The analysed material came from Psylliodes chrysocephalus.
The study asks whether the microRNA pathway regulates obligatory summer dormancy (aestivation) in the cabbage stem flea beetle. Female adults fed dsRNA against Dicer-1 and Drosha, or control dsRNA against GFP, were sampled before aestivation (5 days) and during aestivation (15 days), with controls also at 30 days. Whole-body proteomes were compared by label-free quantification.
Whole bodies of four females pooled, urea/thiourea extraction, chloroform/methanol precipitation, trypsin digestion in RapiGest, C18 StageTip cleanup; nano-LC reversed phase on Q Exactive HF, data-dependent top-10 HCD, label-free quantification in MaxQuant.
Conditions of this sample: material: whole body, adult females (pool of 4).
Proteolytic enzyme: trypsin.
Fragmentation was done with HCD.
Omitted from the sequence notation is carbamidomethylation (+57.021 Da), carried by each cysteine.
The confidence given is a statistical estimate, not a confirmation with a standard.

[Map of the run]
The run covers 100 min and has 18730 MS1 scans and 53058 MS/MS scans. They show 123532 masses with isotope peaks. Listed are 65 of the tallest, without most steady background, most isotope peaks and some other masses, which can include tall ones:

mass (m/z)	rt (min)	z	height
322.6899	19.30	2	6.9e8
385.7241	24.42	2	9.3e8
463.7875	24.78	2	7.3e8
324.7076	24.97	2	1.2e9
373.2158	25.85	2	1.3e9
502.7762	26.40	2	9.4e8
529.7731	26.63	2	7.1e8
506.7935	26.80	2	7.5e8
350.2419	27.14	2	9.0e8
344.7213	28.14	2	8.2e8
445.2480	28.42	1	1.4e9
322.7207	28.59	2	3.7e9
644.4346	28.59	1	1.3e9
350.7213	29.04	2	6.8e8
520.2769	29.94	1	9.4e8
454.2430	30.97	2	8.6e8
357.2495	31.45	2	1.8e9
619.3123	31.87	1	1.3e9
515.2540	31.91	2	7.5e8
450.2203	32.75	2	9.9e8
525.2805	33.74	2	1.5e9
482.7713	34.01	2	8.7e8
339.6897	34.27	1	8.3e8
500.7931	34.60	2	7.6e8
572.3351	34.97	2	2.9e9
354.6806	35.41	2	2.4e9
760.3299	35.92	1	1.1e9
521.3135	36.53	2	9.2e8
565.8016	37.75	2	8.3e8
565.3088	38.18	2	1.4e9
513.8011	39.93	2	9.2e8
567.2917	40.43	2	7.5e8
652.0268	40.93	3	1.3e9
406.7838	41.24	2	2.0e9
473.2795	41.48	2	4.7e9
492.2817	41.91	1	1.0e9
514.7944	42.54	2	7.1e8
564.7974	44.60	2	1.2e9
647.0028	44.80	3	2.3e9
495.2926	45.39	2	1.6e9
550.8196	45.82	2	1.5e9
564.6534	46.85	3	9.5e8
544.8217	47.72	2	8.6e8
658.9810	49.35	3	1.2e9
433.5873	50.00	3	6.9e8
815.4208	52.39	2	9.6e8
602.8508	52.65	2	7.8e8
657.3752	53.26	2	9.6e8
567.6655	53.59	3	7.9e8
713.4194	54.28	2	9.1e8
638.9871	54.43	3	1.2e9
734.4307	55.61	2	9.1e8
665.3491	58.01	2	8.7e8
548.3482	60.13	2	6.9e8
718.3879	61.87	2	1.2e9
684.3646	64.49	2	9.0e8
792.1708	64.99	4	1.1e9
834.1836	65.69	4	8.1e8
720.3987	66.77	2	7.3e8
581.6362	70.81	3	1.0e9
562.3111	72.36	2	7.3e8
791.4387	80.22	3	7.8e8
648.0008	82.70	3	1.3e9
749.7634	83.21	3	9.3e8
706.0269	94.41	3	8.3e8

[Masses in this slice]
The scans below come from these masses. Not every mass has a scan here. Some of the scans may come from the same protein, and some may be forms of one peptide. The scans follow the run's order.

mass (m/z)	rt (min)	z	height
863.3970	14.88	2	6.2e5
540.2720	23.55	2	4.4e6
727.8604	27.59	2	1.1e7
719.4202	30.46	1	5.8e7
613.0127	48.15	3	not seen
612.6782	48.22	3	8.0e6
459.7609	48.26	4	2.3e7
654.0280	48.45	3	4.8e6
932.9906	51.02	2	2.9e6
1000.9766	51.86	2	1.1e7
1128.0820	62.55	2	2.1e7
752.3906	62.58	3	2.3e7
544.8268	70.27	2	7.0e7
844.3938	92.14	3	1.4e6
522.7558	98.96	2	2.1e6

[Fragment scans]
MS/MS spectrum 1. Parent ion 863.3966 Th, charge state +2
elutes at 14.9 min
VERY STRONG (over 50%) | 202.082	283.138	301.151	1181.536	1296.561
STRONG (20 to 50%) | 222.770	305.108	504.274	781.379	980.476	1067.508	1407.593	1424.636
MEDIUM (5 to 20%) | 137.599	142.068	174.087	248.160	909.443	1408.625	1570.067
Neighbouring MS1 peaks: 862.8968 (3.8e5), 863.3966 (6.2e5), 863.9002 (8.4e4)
Leading candidate: NSVQDNSAQNYQQTK with an M+1 precursor
Estimated confidence: 99%
Labelled peaks: b3 at 301.15, b2 at 202.08, b3-18 at 283.14, y11 at 1296.56, y10 at 1181.54, y6 at 781.38, y8 at 980.48, y4 at 504.27, y9 at 1067.51, y12 at 1424.64, y12-17 at 1407.59, a2 at 174.09, y2 at 248.16, y7 at 909.44

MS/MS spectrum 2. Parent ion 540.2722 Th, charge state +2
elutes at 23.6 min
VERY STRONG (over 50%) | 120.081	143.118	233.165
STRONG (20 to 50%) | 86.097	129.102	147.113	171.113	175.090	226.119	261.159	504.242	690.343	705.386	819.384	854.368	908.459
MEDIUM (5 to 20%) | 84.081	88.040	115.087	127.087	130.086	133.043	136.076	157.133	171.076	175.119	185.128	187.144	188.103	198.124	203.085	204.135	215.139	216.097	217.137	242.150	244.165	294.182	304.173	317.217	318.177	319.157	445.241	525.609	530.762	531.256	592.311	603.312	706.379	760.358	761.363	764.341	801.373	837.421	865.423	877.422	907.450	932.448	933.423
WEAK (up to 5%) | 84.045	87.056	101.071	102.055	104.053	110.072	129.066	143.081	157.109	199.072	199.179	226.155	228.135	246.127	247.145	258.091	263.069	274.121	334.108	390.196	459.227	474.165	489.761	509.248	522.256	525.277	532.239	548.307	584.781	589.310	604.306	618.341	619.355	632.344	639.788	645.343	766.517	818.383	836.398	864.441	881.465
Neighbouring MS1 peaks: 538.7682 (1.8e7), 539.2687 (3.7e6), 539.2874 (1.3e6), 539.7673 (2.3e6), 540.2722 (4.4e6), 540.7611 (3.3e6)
Leading candidate: FLESVGQDGK
Estimated confidence: 99%
Labelled peaks: a2 at 233.17, imm(F) at 120.08, y1-18 at 129.10, y8 at 819.38, imm(L/I) at 86.10, b2 at 261.16, y5 at 504.24, y7 at 690.34, y1 at 147.11, imm(K-17) at 84.08, y8-18 at 801.37, y2 at 204.14, y6 at 603.31, y1-17 at 130.09, y3 at 319.16, b9 at 933.42, imm(D) at 88.04, imm(Q) at 101.07, b4-18 at 459.23, imm(E-18) at 84.05, b3 at 390.20, imm(E) at 102.06

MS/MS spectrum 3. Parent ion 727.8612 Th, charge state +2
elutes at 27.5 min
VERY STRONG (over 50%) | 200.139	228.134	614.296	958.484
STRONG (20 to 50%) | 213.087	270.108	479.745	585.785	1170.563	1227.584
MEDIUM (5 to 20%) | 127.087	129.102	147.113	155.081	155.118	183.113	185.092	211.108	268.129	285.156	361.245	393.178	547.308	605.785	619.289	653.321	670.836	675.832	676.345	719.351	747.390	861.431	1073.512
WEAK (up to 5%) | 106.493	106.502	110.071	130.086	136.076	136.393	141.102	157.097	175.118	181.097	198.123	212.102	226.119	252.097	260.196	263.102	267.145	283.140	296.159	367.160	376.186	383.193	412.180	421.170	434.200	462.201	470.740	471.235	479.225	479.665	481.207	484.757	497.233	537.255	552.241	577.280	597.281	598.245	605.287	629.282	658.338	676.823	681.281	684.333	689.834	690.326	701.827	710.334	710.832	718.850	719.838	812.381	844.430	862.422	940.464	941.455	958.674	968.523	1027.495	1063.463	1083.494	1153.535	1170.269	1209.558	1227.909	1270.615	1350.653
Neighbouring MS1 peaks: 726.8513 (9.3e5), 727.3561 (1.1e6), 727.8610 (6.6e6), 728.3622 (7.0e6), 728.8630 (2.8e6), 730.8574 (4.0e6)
Leading candidate: NLGPDPNAEGETLK
Estimated confidence: 99%
Labelled peaks: y9 at 958.48, a2 at 200.14, b2 at 228.13, y12^2 at 614.30, y9^2 at 479.75, y12 at 1227.58, int GPD at 270.11, y11 at 1170.56, y11^2 at 585.79, int PD at 213.09, b3 at 285.16, y5 at 547.31, y6 at 676.35, b2-17 at 211.11, y10 at 1073.51, y7 at 747.39, int GP at 155.08, y1 at 147.11, y1-18 at 129.10, int GP-28 at 127.09, b3-17 at 268.13, y12-17^2 at 605.79, y13^2 at 670.84, y8 at 861.43, y3 at 361.25, int PD-28 at 185.09, parent-17^2 at 719.35, int PN at 212.10, y1-17 at 130.09, y12-18^2 at 605.29, int LGPD at 383.19, b5 at 497.23, y10^2 at 537.26, y2 at 260.20, int PNA at 283.14, parent-18^2 at 718.85, y9-18 at 940.46, y9-17^2 at 471.24, int PNAEGE at 598.25, int PNAE at 412.18, y9-17 at 941.46, b7-18 at 690.33, y9-18^2 at 470.74, int GPDP at 367.16, b5-18 at 479.23, b3-18 at 267.15, y11-17 at 1153.54, y6-18 at 658.34

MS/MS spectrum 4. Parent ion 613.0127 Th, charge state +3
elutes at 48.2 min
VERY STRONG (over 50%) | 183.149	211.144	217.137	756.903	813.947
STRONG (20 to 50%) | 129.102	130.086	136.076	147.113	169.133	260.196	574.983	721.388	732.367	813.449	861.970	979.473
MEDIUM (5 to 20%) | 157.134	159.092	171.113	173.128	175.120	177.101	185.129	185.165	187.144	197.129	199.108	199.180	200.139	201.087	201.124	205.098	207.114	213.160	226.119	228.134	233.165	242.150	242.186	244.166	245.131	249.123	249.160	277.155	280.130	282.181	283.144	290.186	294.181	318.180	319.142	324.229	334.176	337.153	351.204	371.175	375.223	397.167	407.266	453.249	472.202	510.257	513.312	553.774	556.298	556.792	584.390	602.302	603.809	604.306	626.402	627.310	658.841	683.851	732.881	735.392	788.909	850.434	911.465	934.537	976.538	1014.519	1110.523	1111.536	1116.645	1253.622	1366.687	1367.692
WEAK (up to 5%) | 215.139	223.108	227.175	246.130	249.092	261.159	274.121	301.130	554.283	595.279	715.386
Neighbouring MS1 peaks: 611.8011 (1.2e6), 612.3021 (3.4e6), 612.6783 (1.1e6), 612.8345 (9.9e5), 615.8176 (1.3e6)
Leading candidate: LPIAGMHPDRVELFIK with an M+1 precursor
Estimated confidence: 99%
Labelled peaks: y13^2 at 756.90, a2 at 183.15, b2 at 211.14, y14^2 iso1 at 813.95, y15^3 at 574.98, y14^2 at 813.45, y1-18 at 129.10, y1 at 147.11, y12^2 at 721.39, y2 at 260.20, y15^2 at 861.97, y1-17 at 130.09, y9 at 1116.65, int PIA at 282.18, b12^2 at 658.84, b14^2 at 788.91, int IAG at 242.15, y3 at 407.27, int AGMH at 397.17, b3 at 324.23, y2-18 at 242.19, b13^2 at 715.39

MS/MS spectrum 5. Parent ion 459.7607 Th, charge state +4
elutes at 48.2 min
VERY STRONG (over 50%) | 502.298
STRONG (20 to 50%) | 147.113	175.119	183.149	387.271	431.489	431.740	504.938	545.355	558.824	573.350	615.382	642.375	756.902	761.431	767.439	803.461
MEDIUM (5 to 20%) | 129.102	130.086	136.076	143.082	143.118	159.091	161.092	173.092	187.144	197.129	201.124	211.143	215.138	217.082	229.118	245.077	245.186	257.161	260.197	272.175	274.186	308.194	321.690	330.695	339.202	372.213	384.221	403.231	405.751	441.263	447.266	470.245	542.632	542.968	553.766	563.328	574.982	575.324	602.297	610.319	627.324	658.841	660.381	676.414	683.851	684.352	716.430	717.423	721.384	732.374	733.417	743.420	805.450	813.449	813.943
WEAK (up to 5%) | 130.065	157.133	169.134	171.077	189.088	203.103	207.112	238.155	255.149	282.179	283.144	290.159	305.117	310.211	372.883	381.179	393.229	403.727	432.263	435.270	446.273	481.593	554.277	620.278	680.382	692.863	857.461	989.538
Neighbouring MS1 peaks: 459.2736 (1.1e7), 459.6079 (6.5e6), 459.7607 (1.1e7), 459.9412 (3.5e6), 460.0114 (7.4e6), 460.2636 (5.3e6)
Leading candidate: LPIAGMHPDRVELFIK
Estimated confidence: 99%
Labelled peaks: a2 at 183.15, y13^2 at 756.90, y15^4 iso1 at 431.74, y13^3 at 504.94, y9^2 at 558.82, y1 at 147.11, y15^4 at 431.49, b2 at 211.14, y12^2 at 721.38, y1-17 at 130.09, y1-18 at 129.10, b12^2 at 658.84, y14^3 iso1 at 542.97, y14^2 at 813.45, y2 at 260.20, int PIAGM at 470.25, y15^3 at 574.98, y14^3 at 542.63, int PIAG at 339.20, int PIA at 282.18, y9^3 at 372.88
Looks chimeric with: RVFGISTLDIVR (3+), giving y1 at 175.12, y2 at 274.19, y3 at 387.27, y4 at 502.30, b5 at 573.35, y5 at 615.38, b6 at 660.38, y6 at 716.43, b7 at 761.43, y7 at 803.46, b9 at 989.54

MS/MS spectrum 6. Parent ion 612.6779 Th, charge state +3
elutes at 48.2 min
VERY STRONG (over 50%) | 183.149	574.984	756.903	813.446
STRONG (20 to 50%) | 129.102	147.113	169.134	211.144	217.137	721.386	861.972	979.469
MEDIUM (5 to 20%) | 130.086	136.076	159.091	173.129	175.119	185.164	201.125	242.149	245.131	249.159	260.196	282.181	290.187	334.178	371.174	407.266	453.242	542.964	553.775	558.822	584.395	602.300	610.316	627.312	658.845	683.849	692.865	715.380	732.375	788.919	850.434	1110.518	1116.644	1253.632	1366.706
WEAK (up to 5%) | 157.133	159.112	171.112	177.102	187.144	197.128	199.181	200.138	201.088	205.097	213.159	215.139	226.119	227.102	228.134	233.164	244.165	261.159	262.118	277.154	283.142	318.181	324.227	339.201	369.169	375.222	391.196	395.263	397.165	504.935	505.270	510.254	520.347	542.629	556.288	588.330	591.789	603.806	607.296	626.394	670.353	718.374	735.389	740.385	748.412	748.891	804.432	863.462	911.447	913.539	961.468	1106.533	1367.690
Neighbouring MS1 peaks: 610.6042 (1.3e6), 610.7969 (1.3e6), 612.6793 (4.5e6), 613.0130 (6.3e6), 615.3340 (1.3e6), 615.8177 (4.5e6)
Same neutral mass as scan 5, in a different charge state and at about the same time. Recurring here: that scan's y2, y9^2, y12^2, y13^2, y13^3, y14^2, y14^3 and y15^3.
Leading candidate: LPIAGMHPDRVELFIK
Estimated confidence: 99%
Labelled peaks: y13^2 at 756.90, a2 at 183.15, y15^3 at 574.98, y14^2 at 813.45, b2 at 211.14, y12^2 at 721.39, y1 at 147.11, y1-18 at 129.10, y15^2 at 861.97, y2 at 260.20, b12^2 at 658.85, y1-17 at 130.09, y9 at 1116.64, int PIA at 282.18, b14^2 at 788.92, y9^2 at 558.82, y3 at 407.27, int IAG at 242.15, y14^3 iso1 at 542.96, y11^2 at 692.87, b13^2 at 715.38, b4 at 395.26, y13^3 iso1 at 505.27, y14^3 at 542.63, int AGMH at 397.17, y4 at 520.35, int LF-28 at 233.16, int PIAG at 339.20, b3 at 324.23, y14-18^2 at 804.43, y13^3 at 504.94, int LF at 261.16

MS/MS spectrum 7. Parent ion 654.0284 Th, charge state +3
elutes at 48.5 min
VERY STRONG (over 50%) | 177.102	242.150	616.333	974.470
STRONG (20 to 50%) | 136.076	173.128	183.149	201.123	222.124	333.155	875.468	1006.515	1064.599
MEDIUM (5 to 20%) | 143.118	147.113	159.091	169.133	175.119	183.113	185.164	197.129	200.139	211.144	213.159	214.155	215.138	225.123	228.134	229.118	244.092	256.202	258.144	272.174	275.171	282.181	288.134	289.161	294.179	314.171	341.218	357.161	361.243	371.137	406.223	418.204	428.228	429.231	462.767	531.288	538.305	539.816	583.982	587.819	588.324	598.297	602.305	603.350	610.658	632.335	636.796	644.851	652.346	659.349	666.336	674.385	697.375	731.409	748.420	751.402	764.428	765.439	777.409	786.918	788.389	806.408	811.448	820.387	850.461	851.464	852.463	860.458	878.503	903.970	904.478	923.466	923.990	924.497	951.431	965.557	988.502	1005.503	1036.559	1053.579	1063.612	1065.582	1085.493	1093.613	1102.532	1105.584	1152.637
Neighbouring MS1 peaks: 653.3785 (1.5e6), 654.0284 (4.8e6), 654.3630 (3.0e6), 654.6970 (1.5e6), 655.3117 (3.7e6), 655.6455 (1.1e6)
Leading candidate: IPPVCLQVELHASLQQK
Estimated confidence: 99%
Labelled peaks: y16^3 at 616.33, y15^2 at 875.47, a2 at 183.15, y13^2 at 777.41, y1 at 147.11, b2 at 211.14, y6 at 674.39, y15^3 at 583.98, y16^2 iso1 at 924.50, y7 at 811.45, y7^2 at 406.22, y5 at 603.35, y2-17 at 258.14, y10 at 1152.64, y9 at 1053.58, b9 at 1036.56, y8^2 at 462.77, y16^2 at 923.99, y11-17^2 at 632.34, y2 at 275.17

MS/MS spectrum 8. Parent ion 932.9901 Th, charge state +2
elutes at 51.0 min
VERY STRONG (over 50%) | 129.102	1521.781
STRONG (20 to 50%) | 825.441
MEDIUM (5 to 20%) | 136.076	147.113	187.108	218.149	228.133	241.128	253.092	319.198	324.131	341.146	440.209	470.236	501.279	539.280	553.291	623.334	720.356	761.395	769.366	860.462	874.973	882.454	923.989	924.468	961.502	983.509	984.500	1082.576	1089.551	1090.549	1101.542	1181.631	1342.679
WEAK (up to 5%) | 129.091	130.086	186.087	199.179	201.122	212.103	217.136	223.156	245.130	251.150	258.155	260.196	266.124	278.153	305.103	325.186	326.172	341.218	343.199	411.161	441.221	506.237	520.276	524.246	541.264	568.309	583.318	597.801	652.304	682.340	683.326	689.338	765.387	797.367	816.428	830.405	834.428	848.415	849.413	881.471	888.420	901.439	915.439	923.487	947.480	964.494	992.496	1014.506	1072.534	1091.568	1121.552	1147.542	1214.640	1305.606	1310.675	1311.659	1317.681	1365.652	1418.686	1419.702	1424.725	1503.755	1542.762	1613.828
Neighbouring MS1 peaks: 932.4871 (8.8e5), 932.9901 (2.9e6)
Leading candidate: DVKPNEVVTLSESFTAK with an M+1 precursor
Estimated confidence: 99%
Labelled peaks: y1-18 at 129.10, y14 at 1521.78, y15^2 at 825.44, y9 at 983.51, y10 at 1082.58, y14^2 at 761.40, y7 at 769.37, y16^2 at 874.97, y1 at 147.11, a2 at 187.11, int PNE at 341.15, parent-17^2 at 923.99, y3 at 319.20, y5 at 553.29, int PNEVV at 539.28, y11 at 1181.63, y2 at 218.15, y8 at 882.45, y13 at 1424.73, y15-18^2 at 816.43, b7-17 at 765.39, y1-17 at 130.09, b6 at 683.33, y14-18 at 1503.76, b8 at 881.47, y2-17 at 201.12, b9-18 at 964.49, y12 at 1310.68, parent-18^2 at 923.49, b3-17 at 326.17, y6 at 682.34, b11-17^2 at 583.32, b12 at 1311.66, b3 at 343.20, b3-18 at 325.19

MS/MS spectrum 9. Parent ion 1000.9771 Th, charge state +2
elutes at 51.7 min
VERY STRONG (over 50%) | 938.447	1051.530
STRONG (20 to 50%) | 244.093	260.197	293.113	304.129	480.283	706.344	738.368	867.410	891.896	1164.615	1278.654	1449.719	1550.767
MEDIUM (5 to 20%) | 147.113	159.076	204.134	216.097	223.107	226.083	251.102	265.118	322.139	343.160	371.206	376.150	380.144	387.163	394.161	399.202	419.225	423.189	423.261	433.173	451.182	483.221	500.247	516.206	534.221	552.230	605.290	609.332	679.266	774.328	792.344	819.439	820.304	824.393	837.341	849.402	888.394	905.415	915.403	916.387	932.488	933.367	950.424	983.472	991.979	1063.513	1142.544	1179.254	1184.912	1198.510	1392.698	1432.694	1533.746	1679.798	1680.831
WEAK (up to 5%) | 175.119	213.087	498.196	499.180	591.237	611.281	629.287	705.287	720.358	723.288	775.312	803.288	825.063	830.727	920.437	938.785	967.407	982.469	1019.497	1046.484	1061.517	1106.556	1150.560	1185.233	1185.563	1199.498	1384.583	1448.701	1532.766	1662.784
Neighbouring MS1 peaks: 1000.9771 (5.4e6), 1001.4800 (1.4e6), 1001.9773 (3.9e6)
Leading candidate: ASYETGNNIIAEEEGYLK
Estimated confidence: 99%
Labelled peaks: y8 at 938.45, y9 at 1051.53, y13 at 1449.72, y14 at 1550.77, b3-18 at 304.13, y10 at 1164.62, y7 at 867.41, y6 at 738.37, int YE at 293.11, y4 at 480.28, y11 at 1278.65, y2 at 260.20, y12 at 1392.70, b4 at 451.18, y1 at 147.11, b9 at 950.42, int YET at 394.16, b3 at 322.14, int SYE at 380.14, b5 at 552.23, y15 at 1679.80, a4 at 423.19, b8 at 837.34, b10 at 1063.51, int SY at 251.10, y3 at 423.26, y14-17 at 1533.75, b8-17 at 820.30, int YE-28 at 265.12, y13-17 at 1432.69, int YET-18 at 376.15, b5-18 at 534.22, b4-18 at 433.17, y7-18 at 849.40, int GNNI at 399.20, b2 at 159.08, parent-18^2 at 991.98, int SY-28 at 223.11, int TGNN at 387.16, y6-18 at 720.36, b7 at 723.29, y8-18 at 920.44, b7-18 at 705.29, b10-17 at 1046.48, b6-18 at 591.24, y14-18 at 1532.77, y15-17 at 1662.78

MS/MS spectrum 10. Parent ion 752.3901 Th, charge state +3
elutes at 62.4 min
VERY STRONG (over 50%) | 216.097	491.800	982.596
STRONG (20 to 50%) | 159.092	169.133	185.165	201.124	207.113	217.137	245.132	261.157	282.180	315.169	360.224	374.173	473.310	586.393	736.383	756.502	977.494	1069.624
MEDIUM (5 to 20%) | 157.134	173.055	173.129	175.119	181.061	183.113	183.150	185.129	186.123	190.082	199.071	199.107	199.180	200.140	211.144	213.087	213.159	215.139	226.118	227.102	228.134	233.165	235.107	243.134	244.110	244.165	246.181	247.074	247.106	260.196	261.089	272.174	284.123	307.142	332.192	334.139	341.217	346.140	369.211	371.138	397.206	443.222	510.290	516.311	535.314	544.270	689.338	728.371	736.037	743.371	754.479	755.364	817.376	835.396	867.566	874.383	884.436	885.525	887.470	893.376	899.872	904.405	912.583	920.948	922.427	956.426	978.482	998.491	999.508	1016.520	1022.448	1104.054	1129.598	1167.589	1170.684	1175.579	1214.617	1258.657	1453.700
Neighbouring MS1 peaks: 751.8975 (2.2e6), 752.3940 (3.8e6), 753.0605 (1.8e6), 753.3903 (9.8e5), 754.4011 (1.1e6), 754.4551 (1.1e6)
Leading candidate: SQVQTGSFSYTSPEGILINVK
Estimated confidence: 99%
Labelled peaks: y9 at 982.60, b2 at 216.10, y9^2 at 491.80, y7 at 756.50, y5 at 586.39, y3 at 360.22, y10 at 1069.62, b3 at 315.17, y4 at 473.31, b9-18 at 904.41, y11 at 1170.68, y8 at 885.53, int PEG at 284.12, y10^2 at 535.31, int PEGIL at 510.29, b5 at 544.27, b9 at 922.43, int PEGI at 397.21, b4 at 443.22, int LIN at 341.22, b2-17 at 199.07, b8 at 835.40, b8-18 at 817.38, y2 at 246.18

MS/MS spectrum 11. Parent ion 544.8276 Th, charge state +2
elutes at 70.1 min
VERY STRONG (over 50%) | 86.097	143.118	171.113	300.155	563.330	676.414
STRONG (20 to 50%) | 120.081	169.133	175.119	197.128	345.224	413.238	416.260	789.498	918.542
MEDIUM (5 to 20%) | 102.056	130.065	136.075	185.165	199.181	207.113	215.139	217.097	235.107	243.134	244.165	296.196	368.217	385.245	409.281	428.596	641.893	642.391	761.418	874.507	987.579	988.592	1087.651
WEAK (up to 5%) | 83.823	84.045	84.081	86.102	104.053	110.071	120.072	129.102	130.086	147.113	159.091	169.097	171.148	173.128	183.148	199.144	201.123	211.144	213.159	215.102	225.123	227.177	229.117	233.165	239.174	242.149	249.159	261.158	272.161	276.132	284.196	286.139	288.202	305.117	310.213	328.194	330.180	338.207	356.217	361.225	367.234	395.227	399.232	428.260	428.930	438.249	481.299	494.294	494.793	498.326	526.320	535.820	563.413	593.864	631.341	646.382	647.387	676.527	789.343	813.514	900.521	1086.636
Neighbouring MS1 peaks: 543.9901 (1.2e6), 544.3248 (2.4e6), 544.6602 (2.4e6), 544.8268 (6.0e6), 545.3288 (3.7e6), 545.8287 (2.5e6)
Leading candidate: GLELIFAGIR
Estimated confidence: 99%
Labelled peaks: y5 at 563.33, imm(L/I) at 86.10, b2 at 171.11, a2 at 143.12, y6 at 676.41, b3 at 300.16, y7 at 789.50, imm(F) at 120.08, y4 at 416.26, y8 at 918.54, b4 at 413.24, y3 at 345.22, y1 at 175.12, imm(E) at 102.06, int LE-28 at 215.14, int LE at 243.13, int LI-28 at 199.18, a4 at 385.25, int LI at 227.18, int LEL-18 at 338.21, parent-18^2 at 535.82, imm(E-18) at 84.05, y8-18 at 900.52, int IF-28 at 233.17, y2 at 288.20, a5 at 498.33, int IF at 261.16, b5 at 526.32, y4-17 at 399.23, int LEL at 356.22, a3 at 272.16, int LE-18 at 225.12, y3-17 at 328.19, b4-18 at 395.23, int AGI at 242.15, int FAG at 276.13

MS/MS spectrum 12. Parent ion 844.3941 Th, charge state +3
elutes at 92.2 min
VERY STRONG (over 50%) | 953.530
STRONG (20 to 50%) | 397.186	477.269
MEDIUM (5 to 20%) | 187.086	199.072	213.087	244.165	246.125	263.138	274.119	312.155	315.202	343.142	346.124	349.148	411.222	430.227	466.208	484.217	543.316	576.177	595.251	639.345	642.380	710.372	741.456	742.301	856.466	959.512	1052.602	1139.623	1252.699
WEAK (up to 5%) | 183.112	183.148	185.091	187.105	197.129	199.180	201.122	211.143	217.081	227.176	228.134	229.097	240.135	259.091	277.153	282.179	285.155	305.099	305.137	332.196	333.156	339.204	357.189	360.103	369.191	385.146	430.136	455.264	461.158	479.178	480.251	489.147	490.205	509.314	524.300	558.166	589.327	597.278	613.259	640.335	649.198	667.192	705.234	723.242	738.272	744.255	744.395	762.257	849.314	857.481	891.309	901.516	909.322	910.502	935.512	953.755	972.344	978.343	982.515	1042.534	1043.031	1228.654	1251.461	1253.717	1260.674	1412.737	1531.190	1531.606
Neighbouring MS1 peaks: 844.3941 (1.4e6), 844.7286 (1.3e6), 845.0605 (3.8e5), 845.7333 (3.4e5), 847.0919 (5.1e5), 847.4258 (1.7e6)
Leading candidate: [Gln->pyro-Glu]-QVWSEEDDFCLSVPDVVIDAPK
Estimated confidence: 99%
Labelled peaks: y9 at 953.53, y9^2 at 477.27, b3 at 397.19, y11 at 1139.62, b4-18 at 466.21, int PD at 213.09, b5-18 at 595.25, int SE-18 at 199.07, int VPD at 312.16, y7 at 741.46, b4 at 484.22, y10 at 1052.60, y5 at 543.32, y2 at 244.17, int VPDV at 411.22, y4 at 430.23, y3 at 315.20, y6 at 642.38, y8 at 856.47, b6 at 742.30, y12 at 1252.70, int WS-28 at 246.13, int WS at 274.12, int SEE at 346.12, int SE at 217.08, a2 at 183.11, b5 at 613.26, int SV at 187.11, a3 at 369.19, y13 at 1412.74, b8 at 972.34, int LS at 201.12, int PD-28 at 185.09, int EE at 259.09, int VP at 197.13, y9-18 at 935.51, int EEDD at 489.15, int EDD at 360.10

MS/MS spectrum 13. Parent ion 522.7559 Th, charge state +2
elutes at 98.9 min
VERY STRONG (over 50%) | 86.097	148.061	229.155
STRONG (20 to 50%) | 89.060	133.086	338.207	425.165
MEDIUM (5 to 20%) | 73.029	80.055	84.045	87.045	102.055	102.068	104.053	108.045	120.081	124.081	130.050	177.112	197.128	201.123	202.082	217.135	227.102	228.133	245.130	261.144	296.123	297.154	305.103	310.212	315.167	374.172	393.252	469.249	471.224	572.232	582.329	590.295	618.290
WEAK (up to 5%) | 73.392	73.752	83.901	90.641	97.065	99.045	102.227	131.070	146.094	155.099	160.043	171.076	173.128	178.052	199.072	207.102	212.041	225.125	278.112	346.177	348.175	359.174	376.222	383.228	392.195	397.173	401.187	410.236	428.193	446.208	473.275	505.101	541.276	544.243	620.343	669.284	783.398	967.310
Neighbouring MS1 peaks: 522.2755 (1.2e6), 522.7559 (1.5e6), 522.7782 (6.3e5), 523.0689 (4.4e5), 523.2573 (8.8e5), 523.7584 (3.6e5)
Leading candidate: ES[Dehydrated]PEFPFPL
Estimated confidence: 60%
Next best: E[Dehydrated]SPEFPFPL 20%; ESPE[Dehydrated]FPFPL 5%
The fragments leave the site open.
Labelled peaks (top candidate): y2 at 229.16, imm(L/I) at 86.10, b4 at 425.17, int PEF at 374.17, int PEFPF at 618.29, imm(F) at 120.08, a1 at 102.06, imm(E-18) at 84.05, b5 at 572.23, int PEFP at 471.22, b3 at 296.12, a2 at 171.08, int FPF at 392.20, b2 at 199.07, y5 at 620.34, a4 at 397.17, y3 at 376.22, b3-18 at 278.11, y4 at 473.28, b6 at 669.28

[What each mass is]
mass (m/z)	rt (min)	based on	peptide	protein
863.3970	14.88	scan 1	NSVQDNSAQNYQQTK with an M+1 precursor	Endocuticle structural glycoprotein SgAbd-2 (A0A9P0CNA7)
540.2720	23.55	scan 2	FLESVGQDGK	NADP-dependent oxidoreductase domain-containing protein (A0A9P0G968)
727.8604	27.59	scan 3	NLGPDPNAEGETLK	Endocuticle structural glycoprotein SgAbd-2 (A0A9P0CNA7)
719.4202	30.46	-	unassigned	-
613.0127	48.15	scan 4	LPIAGMHPDRVELFIK with an M+1 precursor	NADP-dependent oxidoreductase domain-containing protein (A0A9P0G968)
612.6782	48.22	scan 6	LPIAGMHPDRVELFIK	NADP-dependent oxidoreductase domain-containing protein (A0A9P0G968)
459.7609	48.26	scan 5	LPIAGMHPDRVELFIK	NADP-dependent oxidoreductase domain-containing protein (A0A9P0G968)
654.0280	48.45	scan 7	IPPVCLQVELHASLQQK	NADP-dependent oxidoreductase domain-containing protein (A0A9P0G968)
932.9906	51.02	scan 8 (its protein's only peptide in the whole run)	DVKPNEVVTLSESFTAK with an M+1 precursor	Transglutaminase-like domain-containing protein (A0A9P0CZB0) (rests on one peptide)
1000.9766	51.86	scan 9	ASYETGNNIIAEEEGYLK	Endocuticle structural glycoprotein SgAbd-2 (A0A9P0CNA7)
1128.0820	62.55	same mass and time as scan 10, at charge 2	SQVQTGSFSYTSPEGILINVK	Endocuticle structural glycoprotein SgAbd-2 (A0A9P0CNA7)
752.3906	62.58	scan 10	SQVQTGSFSYTSPEGILINVK	Endocuticle structural glycoprotein SgAbd-2 (A0A9P0CNA7)
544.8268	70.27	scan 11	GLELIFAGIR	Endocuticle structural glycoprotein SgAbd-2 (A0A9P0CNA7)
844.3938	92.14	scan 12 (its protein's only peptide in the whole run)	[Gln->pyro-Glu]-QVWSEEDDFCLSVPDVVIDAPK	Transglutaminase-like domain-containing protein (A0A9P0CZB0) (rests on one peptide)
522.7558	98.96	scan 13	ES[Dehydrated]PEFPFPL (site uncertain)	NADP-dependent oxidoreductase domain-containing protein (A0A9P0G968)

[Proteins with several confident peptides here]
- Scans 1, 3, 9, 10 and 11: 5 peptides of Endocuticle structural glycoprotein SgAbd-2 (PSYICH_LOCUS5810, A0A9P0CNA7). These scans cover residues 88-102, 139-191 and 219-228 of its 258 residues.
- Scans 2, 4, 5, 6, 7 and 13: 4 peptides of NADP-dependent oxidoreductase domain-containing protein (PSYICH_LOCUS2751, A0A9P0G968). These scans cover residues 82-97, 177-193, 220-229 and 317-325 of its 325 residues.
- Scans 8 and 12: 2 peptides of Transglutaminase-like domain-containing protein (PSYICH_LOCUS9563, A0A9P0CZB0). These scans cover residues 598-619 and 663-679 of its 707 residues.